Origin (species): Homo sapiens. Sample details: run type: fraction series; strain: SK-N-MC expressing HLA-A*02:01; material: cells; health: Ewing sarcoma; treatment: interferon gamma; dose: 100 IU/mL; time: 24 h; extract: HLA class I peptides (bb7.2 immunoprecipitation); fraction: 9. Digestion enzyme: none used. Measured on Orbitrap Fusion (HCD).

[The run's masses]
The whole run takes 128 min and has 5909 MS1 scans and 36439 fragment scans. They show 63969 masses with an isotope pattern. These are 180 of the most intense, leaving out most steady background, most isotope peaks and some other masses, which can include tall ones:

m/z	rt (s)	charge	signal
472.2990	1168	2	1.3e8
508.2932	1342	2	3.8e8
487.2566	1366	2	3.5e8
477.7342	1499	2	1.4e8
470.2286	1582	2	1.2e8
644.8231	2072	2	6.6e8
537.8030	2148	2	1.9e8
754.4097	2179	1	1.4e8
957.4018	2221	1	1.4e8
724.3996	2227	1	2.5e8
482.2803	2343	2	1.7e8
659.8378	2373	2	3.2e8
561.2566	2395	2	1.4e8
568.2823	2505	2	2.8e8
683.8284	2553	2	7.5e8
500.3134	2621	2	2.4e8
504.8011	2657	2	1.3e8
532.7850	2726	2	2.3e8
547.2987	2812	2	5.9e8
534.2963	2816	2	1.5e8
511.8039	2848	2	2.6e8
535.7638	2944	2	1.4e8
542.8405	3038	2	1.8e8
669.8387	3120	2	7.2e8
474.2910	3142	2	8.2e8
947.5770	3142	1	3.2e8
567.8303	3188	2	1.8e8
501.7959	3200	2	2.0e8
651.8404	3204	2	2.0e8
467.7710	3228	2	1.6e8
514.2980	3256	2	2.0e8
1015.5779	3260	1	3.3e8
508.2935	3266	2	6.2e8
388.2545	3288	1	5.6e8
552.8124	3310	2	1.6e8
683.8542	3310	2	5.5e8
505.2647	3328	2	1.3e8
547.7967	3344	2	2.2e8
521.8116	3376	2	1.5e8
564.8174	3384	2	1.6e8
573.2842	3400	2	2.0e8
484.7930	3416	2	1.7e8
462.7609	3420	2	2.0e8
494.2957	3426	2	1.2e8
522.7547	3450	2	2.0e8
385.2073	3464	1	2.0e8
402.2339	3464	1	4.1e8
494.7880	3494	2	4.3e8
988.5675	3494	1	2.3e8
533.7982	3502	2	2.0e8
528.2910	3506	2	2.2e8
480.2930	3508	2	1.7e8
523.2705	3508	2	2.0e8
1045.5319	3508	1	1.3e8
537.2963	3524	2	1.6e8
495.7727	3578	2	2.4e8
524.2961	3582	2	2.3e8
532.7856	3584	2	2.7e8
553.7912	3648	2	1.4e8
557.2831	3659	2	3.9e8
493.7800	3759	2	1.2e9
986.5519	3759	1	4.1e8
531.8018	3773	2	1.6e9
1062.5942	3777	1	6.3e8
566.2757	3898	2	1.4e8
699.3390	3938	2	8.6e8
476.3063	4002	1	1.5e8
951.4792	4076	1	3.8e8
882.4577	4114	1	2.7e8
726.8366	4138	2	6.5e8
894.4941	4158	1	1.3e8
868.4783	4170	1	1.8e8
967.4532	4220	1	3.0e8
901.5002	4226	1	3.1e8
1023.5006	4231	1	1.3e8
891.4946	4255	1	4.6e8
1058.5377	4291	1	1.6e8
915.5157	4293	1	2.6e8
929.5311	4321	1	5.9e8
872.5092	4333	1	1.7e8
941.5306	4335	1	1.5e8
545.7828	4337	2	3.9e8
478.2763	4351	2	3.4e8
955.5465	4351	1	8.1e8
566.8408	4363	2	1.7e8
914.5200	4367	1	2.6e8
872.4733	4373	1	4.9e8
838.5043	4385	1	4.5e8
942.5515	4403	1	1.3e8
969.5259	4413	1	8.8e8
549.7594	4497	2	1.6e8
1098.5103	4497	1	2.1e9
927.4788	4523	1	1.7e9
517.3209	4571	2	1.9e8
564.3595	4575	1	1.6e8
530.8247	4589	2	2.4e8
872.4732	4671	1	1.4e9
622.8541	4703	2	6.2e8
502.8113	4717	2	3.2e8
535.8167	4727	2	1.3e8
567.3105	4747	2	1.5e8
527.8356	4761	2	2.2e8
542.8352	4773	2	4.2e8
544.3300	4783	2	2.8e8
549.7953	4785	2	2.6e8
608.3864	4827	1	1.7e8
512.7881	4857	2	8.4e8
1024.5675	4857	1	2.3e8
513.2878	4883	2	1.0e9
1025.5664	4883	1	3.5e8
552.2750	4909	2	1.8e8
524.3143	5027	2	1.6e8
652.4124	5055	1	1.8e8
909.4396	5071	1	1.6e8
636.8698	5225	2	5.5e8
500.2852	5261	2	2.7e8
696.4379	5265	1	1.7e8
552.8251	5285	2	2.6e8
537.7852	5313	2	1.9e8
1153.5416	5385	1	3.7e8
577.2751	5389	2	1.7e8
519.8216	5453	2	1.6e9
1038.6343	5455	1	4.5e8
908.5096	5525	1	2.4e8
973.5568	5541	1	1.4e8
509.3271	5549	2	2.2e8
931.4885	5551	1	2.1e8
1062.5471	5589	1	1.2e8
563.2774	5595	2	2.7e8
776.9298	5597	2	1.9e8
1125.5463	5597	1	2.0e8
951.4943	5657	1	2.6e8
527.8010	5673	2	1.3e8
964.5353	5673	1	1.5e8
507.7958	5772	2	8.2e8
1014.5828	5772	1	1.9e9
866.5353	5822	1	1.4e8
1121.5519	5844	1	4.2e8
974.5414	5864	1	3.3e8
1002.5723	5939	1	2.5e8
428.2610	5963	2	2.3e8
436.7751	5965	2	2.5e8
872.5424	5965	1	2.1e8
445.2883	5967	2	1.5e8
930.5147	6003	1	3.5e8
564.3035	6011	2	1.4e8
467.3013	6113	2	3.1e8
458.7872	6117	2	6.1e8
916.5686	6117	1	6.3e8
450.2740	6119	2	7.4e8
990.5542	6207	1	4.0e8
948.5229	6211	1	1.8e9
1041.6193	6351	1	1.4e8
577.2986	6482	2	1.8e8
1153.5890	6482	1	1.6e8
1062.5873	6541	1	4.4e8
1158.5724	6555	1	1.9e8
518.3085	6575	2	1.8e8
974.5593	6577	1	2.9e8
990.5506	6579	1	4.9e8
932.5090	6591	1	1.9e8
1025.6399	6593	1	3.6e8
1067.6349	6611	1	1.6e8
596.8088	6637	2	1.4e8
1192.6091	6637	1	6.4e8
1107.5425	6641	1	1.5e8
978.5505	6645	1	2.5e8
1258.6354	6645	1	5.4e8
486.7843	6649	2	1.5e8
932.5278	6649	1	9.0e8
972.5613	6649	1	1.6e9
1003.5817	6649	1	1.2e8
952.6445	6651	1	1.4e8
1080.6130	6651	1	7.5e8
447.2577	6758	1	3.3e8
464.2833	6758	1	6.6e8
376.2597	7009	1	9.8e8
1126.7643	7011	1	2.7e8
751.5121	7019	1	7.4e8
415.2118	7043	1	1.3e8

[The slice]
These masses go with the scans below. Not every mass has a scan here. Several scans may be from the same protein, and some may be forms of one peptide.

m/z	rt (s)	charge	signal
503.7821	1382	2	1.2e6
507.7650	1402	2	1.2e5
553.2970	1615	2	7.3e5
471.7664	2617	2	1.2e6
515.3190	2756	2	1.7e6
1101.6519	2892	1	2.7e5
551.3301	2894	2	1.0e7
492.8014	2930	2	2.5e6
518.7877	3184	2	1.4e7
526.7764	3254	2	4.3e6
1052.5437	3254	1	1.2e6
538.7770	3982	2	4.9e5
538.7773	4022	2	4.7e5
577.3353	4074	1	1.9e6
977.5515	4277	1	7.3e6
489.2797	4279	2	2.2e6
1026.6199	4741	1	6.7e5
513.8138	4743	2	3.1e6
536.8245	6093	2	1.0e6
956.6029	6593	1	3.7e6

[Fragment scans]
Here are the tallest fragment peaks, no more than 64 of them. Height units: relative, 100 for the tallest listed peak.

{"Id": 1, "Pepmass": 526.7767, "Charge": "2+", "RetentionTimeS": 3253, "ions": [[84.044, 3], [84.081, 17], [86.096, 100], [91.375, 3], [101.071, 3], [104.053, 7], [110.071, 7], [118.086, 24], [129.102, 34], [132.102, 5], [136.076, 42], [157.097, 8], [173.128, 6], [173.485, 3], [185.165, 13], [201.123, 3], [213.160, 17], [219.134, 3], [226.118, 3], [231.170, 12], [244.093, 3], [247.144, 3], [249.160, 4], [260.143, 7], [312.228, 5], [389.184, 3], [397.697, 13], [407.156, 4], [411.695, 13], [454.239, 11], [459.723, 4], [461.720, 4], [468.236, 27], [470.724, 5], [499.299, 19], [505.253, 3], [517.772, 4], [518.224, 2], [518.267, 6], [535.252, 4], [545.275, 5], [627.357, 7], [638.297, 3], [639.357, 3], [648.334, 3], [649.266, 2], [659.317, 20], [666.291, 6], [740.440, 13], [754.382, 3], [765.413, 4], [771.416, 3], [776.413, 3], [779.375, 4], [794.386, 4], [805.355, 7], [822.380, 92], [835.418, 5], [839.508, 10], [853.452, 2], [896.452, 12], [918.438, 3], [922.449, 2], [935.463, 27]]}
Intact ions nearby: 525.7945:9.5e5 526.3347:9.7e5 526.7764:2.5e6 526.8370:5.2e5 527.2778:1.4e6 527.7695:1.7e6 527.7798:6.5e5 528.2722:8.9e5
Best hit: GVMKENYLV - 99%
Labelled peaks: Imm-E-H2O (84.044) | Imm-K-NH3 (84.081) | Imm-L/I (86.096) | Imm-M (104.053) | y(1) (118.086) | a(2) (129.102) | Imm-Y (136.076) | b(2) (157.097) | y(2) (231.170) | EN internal (244.093) | a(3) (260.143) | MKE internal (389.184) | ENY internal (407.156) | b(7)++ (411.695) | b(8)-NH3++ (459.723) | b(8)++ (468.236) | precursor-H2O++ (517.772) | precursor-NH3++ (518.267) | KENY internal (535.252) | b(5) (545.275) | b(6) (659.317) | y(6) (765.413) | a(7) (794.386) | b(7)-NH3 (805.355) | b(7) (822.380) | y(7) (896.452) | b(8)-NH3 (918.438) | b(8) (935.463)
Another precursor seems to contribute: VLVLQPQRV, charge 2, m/z 526.34; its peaks: b(2) (213.160) | b(3) (312.228) | y(4) (499.299) | y(5) (627.357) | y(6) (740.440) | y(7) (839.508)

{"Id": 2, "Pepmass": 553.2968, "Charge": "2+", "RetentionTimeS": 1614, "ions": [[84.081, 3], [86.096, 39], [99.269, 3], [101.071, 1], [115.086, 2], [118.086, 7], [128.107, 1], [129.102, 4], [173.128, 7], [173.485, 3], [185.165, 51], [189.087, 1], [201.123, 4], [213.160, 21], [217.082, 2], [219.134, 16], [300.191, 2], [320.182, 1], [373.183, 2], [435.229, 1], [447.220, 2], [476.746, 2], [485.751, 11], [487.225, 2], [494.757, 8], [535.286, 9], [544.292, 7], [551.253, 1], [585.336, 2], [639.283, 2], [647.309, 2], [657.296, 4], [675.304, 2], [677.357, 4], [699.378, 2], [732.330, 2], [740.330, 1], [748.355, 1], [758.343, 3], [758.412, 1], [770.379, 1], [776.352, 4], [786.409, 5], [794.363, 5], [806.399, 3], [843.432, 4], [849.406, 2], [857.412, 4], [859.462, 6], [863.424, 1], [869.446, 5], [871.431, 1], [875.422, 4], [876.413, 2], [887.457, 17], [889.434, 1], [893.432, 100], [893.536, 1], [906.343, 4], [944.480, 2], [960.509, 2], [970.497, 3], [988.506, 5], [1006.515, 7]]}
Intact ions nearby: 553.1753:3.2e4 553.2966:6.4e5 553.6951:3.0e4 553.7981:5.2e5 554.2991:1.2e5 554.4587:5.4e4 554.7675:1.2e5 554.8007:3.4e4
Best hit: VISERNSTTV - 99%
Labelled peaks: Imm-L/I (86.096) | y(1) (118.086) | a(2) (185.165) | ST internal (189.087) | y(2)-H2O (201.123) | b(2) (213.160) | SE internal (217.082) | y(2) (219.134) | b(3) (300.191) | y(3) (320.182) | SER internal (373.183) | b(8)-H2O++ (435.229) | y(8)++ (447.220) | b(9)-H2O++ (485.751) | SERN internal (487.225) | b(9)++ (494.757) | precursor-H2O++ (544.292) | b(5) (585.336) | y(6) (677.357) | b(6) (699.378) | a(7) (758.412) | b(7) (786.409) | y(7) (806.399) | a(8) (859.462) | b(8)-H2O (869.446) | y(8)-H2O (875.422) | y(8)-NH3 (876.413) | b(8) (887.457) | y(8) (893.432) | a(9) (960.509) | b(9)-H2O (970.497) | b(9) (988.506) | y(9) (1006.515)

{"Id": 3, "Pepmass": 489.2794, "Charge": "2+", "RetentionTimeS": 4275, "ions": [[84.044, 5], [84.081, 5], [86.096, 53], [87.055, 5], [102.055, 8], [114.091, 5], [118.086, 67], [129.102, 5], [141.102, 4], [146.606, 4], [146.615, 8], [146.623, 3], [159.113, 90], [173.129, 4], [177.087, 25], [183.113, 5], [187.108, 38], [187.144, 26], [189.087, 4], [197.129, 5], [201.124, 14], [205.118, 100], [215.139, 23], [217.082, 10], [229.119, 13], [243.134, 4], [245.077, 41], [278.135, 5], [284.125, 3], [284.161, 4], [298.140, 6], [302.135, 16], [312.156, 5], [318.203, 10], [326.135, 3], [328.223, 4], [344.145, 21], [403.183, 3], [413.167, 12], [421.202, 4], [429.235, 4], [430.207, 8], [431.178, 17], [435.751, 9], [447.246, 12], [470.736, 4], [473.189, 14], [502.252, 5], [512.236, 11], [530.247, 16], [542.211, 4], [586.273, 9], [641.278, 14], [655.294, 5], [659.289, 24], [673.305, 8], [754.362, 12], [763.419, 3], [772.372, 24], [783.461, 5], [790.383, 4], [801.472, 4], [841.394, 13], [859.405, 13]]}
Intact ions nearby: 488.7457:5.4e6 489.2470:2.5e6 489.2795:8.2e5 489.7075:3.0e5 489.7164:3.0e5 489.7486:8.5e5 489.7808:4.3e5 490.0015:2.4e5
Best hit: TLIATSLTSA - 90%
Labelled peaks: Imm-L/I (86.096) | y(2) (177.087) | a(2) (187.144) | b(2)-H2O (197.129) | b(2) (215.139) | y(3) (278.135) | b(3) (328.223) | y(8) (763.419) | b(8)-H2O (783.461) | b(8) (801.472)

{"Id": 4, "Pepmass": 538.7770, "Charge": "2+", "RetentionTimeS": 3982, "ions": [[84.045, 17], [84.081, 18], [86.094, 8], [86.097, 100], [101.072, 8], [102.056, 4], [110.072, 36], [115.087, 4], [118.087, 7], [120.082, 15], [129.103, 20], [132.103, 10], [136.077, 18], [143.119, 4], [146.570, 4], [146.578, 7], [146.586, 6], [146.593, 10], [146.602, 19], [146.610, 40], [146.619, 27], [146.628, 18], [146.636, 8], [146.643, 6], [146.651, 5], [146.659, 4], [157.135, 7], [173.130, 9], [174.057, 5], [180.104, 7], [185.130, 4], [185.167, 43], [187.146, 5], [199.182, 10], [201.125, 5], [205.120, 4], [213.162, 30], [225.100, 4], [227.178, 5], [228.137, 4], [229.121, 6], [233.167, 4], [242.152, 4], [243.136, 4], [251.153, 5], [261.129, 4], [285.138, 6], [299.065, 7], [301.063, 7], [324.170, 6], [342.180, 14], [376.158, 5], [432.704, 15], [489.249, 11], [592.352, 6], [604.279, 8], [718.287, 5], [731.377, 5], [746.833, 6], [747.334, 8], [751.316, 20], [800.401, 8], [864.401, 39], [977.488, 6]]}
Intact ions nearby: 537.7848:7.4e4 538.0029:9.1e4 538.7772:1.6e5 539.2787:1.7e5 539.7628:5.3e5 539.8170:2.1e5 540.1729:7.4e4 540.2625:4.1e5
Best hit: VLLM(+15.99)DFHSV - 99%
Labelled peaks: Imm-L/I (86.097) | Imm-H (110.072) | y(1) (118.087) | Imm-F (120.082) | a(2) (185.167) | LL-CO internal (199.182) | y(2) (205.120) | b(2) (213.162) | HS internal (225.100) | LL internal (227.178) | LM(+15.99) internal (261.129) | FH internal (285.138) | y(3)-H2O (324.170) | y(3) (342.180) | y(6)++ (376.158) | y(7)++ (432.704) | y(4) (489.249) | y(5) (604.279) | y(6) (751.316) | y(7)-CH4SO (800.401) | y(7) (864.401) | y(8) (977.488)

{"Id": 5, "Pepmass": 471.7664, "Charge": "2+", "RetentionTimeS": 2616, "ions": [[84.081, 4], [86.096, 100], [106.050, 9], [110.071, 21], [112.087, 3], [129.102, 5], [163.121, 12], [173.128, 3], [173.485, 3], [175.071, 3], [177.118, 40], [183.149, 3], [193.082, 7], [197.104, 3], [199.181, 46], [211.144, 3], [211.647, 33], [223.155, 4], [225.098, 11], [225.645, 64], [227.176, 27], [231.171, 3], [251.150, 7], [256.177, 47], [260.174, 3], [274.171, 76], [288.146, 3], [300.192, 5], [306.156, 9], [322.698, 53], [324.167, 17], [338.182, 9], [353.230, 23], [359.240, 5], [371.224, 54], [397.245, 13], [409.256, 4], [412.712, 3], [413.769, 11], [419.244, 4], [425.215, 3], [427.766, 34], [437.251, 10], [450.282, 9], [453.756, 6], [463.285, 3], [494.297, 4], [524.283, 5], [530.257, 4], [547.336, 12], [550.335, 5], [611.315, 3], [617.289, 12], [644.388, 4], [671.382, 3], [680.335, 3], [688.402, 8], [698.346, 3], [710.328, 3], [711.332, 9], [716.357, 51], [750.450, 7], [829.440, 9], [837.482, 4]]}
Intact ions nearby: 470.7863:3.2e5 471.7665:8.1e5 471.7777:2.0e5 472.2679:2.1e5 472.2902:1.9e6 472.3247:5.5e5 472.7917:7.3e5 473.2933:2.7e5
Best hit: LLVSHLSSS - 99%
Labelled peaks: Imm-L/I (86.096) | y(1) (106.050) | Imm-H (110.071) | y(2)-H2O (175.071) | y(2) (193.082) | a(2) (199.181) | b(2) (227.176) | VSH-H2O internal (306.156) | VSH internal (324.167) | SHL internal (338.182) | b(8)++ (419.244) | SHLS internal (425.215) | LVSH internal (437.251) | y(5) (530.257) | b(5) (550.335) | y(6) (617.289) | y(7)-H2O (698.346) | y(7) (716.357) | b(7) (750.450) | y(8) (829.440) | b(8) (837.482)
Another precursor seems to contribute: RVPPPPPIA, charge 2, m/z 472.29; its peaks: b(2) (256.177) | y(3) (300.192) | b(3) (353.230) | y(4) (397.245) | b(4) (450.282) | y(5) (494.297) | b(5) (547.336) | b(6) (644.388) | y(7) (688.402)

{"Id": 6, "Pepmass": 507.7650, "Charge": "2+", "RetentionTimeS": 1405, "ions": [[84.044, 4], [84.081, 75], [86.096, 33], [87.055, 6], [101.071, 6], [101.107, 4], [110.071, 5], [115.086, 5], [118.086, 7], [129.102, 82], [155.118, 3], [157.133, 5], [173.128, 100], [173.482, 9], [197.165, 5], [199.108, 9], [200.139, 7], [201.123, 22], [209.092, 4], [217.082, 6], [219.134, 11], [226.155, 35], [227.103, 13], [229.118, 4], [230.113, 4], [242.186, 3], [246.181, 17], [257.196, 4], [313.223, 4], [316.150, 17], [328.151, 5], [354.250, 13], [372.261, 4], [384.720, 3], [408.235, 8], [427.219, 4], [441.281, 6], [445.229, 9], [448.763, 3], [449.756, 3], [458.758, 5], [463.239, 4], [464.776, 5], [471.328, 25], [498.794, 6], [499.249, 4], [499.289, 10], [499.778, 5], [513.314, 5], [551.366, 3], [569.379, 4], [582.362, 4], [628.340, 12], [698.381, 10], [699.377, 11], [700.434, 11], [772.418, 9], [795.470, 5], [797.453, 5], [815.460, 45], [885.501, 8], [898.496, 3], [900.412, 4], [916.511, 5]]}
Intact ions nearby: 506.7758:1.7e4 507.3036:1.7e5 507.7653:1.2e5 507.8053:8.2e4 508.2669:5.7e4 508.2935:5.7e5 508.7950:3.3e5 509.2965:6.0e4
Best hit: DLSASAHSKV - 50%; else SEVADRLQP - 15%; else something unlisted - 35%
Labelled peaks (first sequence): Imm-K-NH3 (84.081) | Imm-L/I (86.096) | Imm-K (101.107) | Imm-H (110.071) | y(1) (118.086) | a(2) (201.123) | b(2) (229.118) | y(2) (246.181) | b(3) (316.150) | precursor-NH3++ (499.249) | y(6) (628.340) | y(7) (699.377)
Another precursor seems to contribute: KLAKQPETV, charge 2, m/z 507.30; its peaks: y(2) (219.134) | b(2) (242.186) | b(3) (313.223) | y(4) (445.229) | b(5) (569.379) | y(7) (772.418) | b(7) (795.470) | y(8) (885.501)

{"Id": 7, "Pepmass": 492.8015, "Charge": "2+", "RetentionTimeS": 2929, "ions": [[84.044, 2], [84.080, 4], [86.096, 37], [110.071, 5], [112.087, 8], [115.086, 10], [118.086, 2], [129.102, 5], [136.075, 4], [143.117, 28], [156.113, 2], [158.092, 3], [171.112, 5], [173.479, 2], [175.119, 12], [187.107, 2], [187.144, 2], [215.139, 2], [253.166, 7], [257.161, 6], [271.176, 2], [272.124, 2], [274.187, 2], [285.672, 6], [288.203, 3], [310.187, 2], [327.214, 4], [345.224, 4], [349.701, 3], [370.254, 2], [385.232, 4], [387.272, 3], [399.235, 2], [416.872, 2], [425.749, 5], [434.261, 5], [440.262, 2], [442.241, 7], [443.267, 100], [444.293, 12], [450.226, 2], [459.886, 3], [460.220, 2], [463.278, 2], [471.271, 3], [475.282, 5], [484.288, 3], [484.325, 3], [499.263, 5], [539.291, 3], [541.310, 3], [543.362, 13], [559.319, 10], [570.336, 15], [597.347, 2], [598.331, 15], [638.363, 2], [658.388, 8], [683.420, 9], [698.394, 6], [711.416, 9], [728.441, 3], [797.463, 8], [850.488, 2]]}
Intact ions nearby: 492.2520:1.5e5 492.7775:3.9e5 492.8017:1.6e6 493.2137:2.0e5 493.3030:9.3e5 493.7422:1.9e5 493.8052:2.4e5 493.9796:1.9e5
Best hit: GLRDGVLRV - 99%
Labelled peaks: Imm-L/I (86.096) | Imm-R-NH3 (112.087) | y(1) (118.086) | a(2) (143.117) | b(2) (171.112) | y(2)-NH3 (257.161) | DGV internal (272.124) | y(2) (274.187) | b(3)-NH3 (310.187) | b(3) (327.214) | y(3) (387.272) | y(7)-NH3++ (399.235) | b(8)-NH3++ (425.749) | b(8)++ (434.261) | b(4) (442.241) | a(5) (471.271) | precursor-NH3++ (484.288) | b(5) (499.263) | y(5) (543.362) | a(6) (570.336) | b(6) (598.331) | y(6) (658.388) | a(7) (683.420) | b(7) (711.416) | y(7)-NH3 (797.463) | b(8)-NH3 (850.488)

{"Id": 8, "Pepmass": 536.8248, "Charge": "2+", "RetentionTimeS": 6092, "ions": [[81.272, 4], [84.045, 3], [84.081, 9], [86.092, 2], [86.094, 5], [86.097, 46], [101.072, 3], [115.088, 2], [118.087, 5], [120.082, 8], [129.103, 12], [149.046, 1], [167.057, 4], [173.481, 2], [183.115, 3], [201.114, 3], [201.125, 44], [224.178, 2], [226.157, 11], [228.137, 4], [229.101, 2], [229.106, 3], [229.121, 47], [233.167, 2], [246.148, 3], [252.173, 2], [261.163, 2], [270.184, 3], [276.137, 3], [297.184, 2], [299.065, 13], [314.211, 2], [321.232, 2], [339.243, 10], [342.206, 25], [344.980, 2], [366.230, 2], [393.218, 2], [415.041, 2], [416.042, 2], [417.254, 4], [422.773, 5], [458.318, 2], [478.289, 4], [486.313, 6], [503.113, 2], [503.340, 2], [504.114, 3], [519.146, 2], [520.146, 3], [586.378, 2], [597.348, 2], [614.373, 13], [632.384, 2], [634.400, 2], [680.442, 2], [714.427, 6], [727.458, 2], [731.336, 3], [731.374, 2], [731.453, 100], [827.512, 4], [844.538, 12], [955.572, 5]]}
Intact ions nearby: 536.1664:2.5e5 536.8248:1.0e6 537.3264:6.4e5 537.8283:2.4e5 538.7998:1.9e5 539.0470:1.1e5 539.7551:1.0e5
Best hit: DLIPKLFQV - 99%
Labelled peaks: Imm-Q-NH3 (84.045) | Imm-K-NH3 (84.081) | Imm-L/I (86.097) | Imm-Q (101.072) | y(1) (118.087) | Imm-F (120.082) | a(2) (201.125) | PK internal (226.157) | y(2)-H2O (228.137) | b(2) (229.121) | LF-CO internal (233.167) | y(2) (246.148) | LF internal (261.163) | FQ internal (276.137) | a(3) (314.211) | IPK internal (339.243) | b(3) (342.206) | y(6)++ (366.230) | y(3) (393.218) | y(7)++ (422.773) | b(8)++ (478.289) | PKLF internal (486.313) | PKLFQ internal (614.373) | y(5) (634.400) | b(6) (680.442) | y(6)-NH3 (714.427) | y(6) (731.453) | b(7) (827.512) | y(7) (844.538) | b(8) (955.572)

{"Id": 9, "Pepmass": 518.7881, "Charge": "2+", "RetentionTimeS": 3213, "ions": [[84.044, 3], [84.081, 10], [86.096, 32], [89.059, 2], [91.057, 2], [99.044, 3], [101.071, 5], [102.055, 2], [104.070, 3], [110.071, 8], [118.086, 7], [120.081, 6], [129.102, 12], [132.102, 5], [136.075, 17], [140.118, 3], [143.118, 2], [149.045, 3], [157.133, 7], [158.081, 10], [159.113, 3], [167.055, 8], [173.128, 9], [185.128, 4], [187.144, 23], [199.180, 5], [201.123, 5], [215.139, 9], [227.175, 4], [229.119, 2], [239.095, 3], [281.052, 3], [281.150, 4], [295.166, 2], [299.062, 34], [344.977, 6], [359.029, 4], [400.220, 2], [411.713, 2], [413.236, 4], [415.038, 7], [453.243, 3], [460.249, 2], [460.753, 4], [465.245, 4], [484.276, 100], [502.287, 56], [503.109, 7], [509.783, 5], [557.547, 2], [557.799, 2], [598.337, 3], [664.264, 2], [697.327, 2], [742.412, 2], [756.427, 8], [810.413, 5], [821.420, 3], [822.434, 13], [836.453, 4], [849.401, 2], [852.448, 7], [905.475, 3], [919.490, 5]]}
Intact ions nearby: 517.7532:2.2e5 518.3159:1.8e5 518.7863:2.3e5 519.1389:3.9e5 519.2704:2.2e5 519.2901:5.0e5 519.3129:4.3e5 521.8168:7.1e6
Best hit: unknown

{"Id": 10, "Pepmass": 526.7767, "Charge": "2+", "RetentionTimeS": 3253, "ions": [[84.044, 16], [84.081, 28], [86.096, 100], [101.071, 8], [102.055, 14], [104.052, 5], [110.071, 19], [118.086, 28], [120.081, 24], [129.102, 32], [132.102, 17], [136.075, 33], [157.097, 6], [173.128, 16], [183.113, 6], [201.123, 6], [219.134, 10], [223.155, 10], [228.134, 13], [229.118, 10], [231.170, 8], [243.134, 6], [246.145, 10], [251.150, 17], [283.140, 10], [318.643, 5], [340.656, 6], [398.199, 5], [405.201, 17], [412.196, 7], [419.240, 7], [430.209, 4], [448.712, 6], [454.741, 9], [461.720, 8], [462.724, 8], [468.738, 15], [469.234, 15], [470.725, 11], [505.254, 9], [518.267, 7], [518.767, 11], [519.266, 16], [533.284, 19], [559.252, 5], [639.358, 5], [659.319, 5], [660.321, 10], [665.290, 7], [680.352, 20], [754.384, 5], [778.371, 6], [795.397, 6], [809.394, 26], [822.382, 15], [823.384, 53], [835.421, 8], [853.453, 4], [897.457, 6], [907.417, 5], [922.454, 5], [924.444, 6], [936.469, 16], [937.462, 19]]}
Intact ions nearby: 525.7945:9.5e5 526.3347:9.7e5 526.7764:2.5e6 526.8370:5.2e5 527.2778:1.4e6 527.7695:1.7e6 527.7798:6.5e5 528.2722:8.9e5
The same precursor as scan 1 and at about the same time. The peaks in common include scan 1's b(2), b(6), b(7), y(1) and y(2).
Best hit: GVMKENYLV - 95%
Labelled peaks: Imm-E-H2O (84.044) | Imm-K-NH3 (84.081) | Imm-L/I (86.096) | Imm-E (102.055) | Imm-M (104.052) | y(1) (118.086) | a(2) (129.102) | Imm-Y (136.075) | b(2) (157.097) | y(2) (231.170) | precursor-NH3++ (518.267) | b(6) (659.319) | b(7) (822.382)
Another precursor seems to contribute: HLPANFEQV, charge 2, m/z 527.77; its peaks: y(2) (246.145) | b(2) (251.150) | b(4) (419.240) | b(5) (533.284) | b(6) (680.352) | b(7) (809.394)

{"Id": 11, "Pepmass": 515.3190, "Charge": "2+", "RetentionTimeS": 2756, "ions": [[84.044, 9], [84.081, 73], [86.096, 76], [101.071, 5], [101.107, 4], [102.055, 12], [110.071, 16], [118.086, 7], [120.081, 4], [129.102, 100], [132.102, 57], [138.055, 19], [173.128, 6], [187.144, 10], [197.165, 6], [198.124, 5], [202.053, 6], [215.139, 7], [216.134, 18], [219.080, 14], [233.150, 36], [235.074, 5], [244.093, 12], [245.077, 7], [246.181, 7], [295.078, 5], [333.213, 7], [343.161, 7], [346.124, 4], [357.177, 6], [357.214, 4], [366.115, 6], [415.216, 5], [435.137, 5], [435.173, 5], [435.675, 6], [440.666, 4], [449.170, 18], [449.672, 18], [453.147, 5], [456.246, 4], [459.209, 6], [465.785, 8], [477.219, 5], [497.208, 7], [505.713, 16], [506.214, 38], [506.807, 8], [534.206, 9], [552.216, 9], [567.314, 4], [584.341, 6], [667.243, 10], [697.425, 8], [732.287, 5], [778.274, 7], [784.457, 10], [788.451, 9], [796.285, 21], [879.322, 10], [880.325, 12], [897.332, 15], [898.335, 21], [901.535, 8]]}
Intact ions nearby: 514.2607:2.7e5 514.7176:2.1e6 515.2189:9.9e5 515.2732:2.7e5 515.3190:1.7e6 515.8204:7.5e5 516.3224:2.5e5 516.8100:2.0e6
Best hit: KLDQVLSKV - 99%
Labelled peaks: Imm-Q-NH3 (84.044) | Imm-K-NH3 (84.081) | Imm-L/I (86.096) | Imm-Q (101.071) | a(1) (101.107) | y(1) (118.086) | y(4)-NH3++ (215.139) | y(2) (246.181) | y(3) (333.213) | b(3) (357.214) | precursor-NH3++ (506.807) | b(5)-NH3 (567.314) | b(5) (584.341) | b(6) (697.425) | b(7) (784.457) | y(7) (788.451) | y(8) (901.535)

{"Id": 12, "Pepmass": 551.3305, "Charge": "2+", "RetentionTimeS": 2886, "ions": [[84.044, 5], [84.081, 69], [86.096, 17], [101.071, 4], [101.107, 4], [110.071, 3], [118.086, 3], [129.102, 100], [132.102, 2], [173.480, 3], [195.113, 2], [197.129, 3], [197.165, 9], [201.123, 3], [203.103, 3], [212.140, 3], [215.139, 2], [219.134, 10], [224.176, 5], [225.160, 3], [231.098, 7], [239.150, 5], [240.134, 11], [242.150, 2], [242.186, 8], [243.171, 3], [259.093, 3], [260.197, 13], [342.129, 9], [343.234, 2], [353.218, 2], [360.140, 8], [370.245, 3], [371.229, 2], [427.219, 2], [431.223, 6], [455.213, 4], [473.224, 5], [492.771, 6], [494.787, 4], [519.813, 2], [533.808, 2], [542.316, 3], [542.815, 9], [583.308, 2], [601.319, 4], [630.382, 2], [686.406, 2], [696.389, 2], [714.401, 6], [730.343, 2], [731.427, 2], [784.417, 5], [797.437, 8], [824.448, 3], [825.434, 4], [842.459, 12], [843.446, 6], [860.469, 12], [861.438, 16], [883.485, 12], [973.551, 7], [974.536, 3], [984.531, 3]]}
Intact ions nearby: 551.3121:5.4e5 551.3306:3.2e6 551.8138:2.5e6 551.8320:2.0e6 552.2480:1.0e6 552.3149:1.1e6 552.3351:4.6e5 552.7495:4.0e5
Best hit: KLTEELQKL - 99%
Labelled peaks: Imm-E-H2O (84.044) | Imm-K-NH3 (84.081) | Imm-L/I (86.096) | Imm-Q (101.071) | a(1) (101.107) | y(1) (132.102) | b(2)-H2O (224.176) | b(2)-NH3 (225.160) | b(2) (242.186) | y(2)-NH3 (243.171) | y(2) (260.197) | TEE-H2O internal (342.129) | b(3) (343.234) | TEE internal (360.140) | y(3)-H2O (370.245) | y(3)-NH3 (371.229) | LTEE internal (473.224) | precursor-NH3++ (542.815) | b(5)-H2O (583.308) | b(5) (601.319) | y(5) (630.382) | a(6) (686.406) | b(6)-H2O (696.389) | b(6) (714.401) | b(7)-H2O (824.448) | b(7)-NH3 (825.434) | b(7) (842.459) | y(7)-NH3 (843.446) | y(7) (860.469) | y(8) (973.551)

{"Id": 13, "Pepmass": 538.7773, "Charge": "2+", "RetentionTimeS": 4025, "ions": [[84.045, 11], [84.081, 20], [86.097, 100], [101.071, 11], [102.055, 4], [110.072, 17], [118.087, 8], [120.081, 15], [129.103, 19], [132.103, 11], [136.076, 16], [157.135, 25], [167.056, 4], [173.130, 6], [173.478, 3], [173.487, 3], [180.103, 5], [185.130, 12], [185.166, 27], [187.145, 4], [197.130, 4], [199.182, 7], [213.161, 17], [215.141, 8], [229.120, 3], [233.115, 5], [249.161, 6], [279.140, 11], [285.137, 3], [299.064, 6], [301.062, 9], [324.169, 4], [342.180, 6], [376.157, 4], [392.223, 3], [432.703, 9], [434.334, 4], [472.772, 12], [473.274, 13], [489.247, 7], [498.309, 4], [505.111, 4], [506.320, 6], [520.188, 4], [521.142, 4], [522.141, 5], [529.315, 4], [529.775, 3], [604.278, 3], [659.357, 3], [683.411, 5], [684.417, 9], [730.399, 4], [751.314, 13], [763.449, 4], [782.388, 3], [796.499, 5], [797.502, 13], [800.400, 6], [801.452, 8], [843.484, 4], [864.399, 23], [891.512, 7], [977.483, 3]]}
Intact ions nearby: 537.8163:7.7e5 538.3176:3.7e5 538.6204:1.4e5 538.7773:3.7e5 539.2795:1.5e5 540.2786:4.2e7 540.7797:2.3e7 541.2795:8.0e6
The same precursor as scan 4. Recurring here: scan 4's y(3), y(4), y(5), y(6), y(6)++, y(7), y(7)++ and y(8).
Best hit: VLLM(+15.99)DFHSV - 99%
Labelled peaks: Imm-L/I (86.097) | Imm-H (110.072) | y(1) (118.087) | Imm-F (120.081) | a(2) (185.166) | b(2) (213.161) | FH internal (285.137) | y(3)-H2O (324.169) | y(3) (342.180) | y(6)++ (376.157) | y(7)++ (432.703) | y(4) (489.247) | precursor-H2O++ (529.775) | y(5) (604.278) | y(6) (751.314) | y(7)-CH4SO (800.400) | y(7) (864.399) | y(8) (977.483)

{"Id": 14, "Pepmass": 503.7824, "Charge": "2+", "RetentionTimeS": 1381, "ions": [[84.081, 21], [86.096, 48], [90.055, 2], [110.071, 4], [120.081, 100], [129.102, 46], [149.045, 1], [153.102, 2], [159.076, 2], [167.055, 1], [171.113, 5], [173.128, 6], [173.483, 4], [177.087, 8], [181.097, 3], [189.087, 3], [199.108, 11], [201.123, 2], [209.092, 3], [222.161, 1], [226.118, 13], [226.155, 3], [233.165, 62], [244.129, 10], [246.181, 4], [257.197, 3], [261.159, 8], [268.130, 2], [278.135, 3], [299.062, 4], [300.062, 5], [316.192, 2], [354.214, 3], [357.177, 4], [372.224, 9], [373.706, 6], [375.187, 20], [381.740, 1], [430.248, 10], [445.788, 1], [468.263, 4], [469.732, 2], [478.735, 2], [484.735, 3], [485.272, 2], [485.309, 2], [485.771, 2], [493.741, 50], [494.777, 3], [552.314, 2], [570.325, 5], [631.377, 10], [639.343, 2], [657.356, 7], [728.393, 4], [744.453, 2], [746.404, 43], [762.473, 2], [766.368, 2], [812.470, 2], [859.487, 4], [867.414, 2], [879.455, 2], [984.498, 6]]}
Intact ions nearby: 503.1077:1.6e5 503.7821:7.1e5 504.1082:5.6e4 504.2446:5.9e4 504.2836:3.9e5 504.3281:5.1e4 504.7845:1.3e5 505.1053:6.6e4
Best hit: FIDKKPTSA - 99%
Labelled peaks: Imm-K-NH3 (84.081) | Imm-L/I (86.096) | y(1) (90.055) | Imm-F (120.081) | y(2)-H2O (159.076) | PT-CO internal (171.113) | y(2) (177.087) | PT-H2O internal (181.097) | TS internal (189.087) | PT internal (199.108) | KP internal (226.155) | a(2) (233.165) | b(4)-NH3++ (244.129) | KK internal (257.197) | b(2) (261.159) | y(3) (278.135) | y(6)++ (316.192) | y(4)-H2O (357.177) | DKK internal (372.224) | y(7)++ (373.706) | y(4) (375.187) | y(8)++ (430.248) | y(5)-H2O (485.272) | IDKK internal (485.309) | precursor-H2O++ (494.777) | y(6) (631.377) | y(7)-H2O (728.393) | y(7) (746.404) | b(7)-H2O (812.470) | y(8) (859.487)

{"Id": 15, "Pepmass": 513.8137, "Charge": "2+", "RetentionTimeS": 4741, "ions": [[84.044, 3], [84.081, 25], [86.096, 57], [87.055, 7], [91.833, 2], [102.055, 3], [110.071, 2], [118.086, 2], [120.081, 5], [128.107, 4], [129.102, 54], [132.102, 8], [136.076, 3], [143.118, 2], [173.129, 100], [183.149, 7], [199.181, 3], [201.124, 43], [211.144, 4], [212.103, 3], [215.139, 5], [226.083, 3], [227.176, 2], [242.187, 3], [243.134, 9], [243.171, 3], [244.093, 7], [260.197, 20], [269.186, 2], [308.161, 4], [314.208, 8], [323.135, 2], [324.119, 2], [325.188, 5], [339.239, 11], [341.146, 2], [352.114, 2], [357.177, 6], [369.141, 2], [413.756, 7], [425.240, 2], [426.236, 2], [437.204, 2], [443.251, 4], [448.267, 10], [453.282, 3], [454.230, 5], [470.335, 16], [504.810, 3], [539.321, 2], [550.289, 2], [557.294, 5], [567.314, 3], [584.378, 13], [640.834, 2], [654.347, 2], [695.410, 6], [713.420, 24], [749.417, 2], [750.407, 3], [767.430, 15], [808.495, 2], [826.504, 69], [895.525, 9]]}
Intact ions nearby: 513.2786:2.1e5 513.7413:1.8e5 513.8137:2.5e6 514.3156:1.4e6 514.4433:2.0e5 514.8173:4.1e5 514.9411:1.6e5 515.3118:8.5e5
Best hit: SLLENPLKL - 99%
Labelled peaks: Imm-E-H2O (84.044) | Imm-K-NH3 (84.081) | Imm-L/I (86.096) | Imm-N (87.055) | Imm-E (102.055) | y(1) (132.102) | a(2) (173.129) | PL-CO internal (183.149) | LL-CO internal (199.181) | b(2) (201.124) | PL internal (211.144) | NP internal (212.103) | LE-CO internal (215.139) | EN-H2O internal (226.083) | LL internal (227.176) | y(2)-H2O (242.187) | LE internal (243.134) | y(2)-NH3 (243.171) | EN internal (244.093) | y(2) (260.197) | b(3) (314.208) | ENP-H2O internal (323.135) | NPL internal (325.188) | PLK internal (339.239) | ENP internal (341.146) | LEN internal (357.177) | y(7)++ (413.756) | b(4)-H2O (425.240) | b(4) (443.251) | b(8)++ (448.267) | NPLK internal (453.282) | LENP internal (454.230) | y(4) (470.335) | precursor-H2O++ (504.810) | b(5) (557.294) | y(5) (584.378) | b(6) (654.347) | y(6)-H2O (695.410) | y(6) (713.420) | b(7)-H2O (749.417) | b(7)-NH3 (750.407) | b(7) (767.430) | y(7)-H2O (808.495) | y(7) (826.504) | b(8) (895.525)

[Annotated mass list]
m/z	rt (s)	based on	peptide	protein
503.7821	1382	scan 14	FIDKKPTSA	MAP4
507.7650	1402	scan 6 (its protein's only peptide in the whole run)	DLSASAHSKV (uncertain)	UEVLD, if the peptide is right (rests on one peptide)
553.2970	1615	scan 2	VISERNSTTV	C3AR1
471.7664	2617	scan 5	LLVSHLSSS	SEMA5B
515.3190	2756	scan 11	KLDQVLSKV	CNTRL
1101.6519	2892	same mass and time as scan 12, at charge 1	KLTEELQKL	CNTRL
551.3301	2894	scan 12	KLTEELQKL	CNTRL
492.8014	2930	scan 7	GLRDGVLRV	SEMA5B
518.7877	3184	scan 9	unlabelled	-
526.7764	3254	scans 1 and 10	GVMKENYLV	TRPM8
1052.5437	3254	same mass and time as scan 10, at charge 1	GVMKENYLV	TRPM8
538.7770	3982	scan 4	VLLM(+15.99)DFHSV	TRPM8
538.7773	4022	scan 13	VLLM(+15.99)DFHSV	TRPM8
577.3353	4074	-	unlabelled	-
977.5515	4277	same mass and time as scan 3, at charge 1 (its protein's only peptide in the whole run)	TLIATSLTSA	MT-ND5 (rests on one peptide)
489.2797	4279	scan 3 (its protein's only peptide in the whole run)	TLIATSLTSA	MT-ND5 (rests on one peptide)
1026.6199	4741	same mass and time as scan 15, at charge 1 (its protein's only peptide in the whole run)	SLLENPLKL	HLF (rests on one peptide)
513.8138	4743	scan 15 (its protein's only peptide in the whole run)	SLLENPLKL	HLF (rests on one peptide)
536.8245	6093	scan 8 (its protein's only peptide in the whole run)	DLIPKLFQV	MRPL17 (rests on one peptide)
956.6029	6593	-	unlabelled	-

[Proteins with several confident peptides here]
- Scans 1, 4, 10 and 13: 2 peptides of Transient receptor potential cation channel subfamily M member 8 (TRPM8, Q7Z2W7). These scans cover residues 755-763 and 1057-1065 of its 1104 residues.
- Scans 5 and 7: 2 peptides of Semaphorin-5B (SEMA5B, Q9P283). These scans cover residues 76-84 and 543-551 of its 1151 residues.
- Scans 11 and 12: 2 peptides of Centriolin (CNTRL, Q7Z7A1). These scans cover residues 1542-1550 and 1988-1996 of its 2325 residues.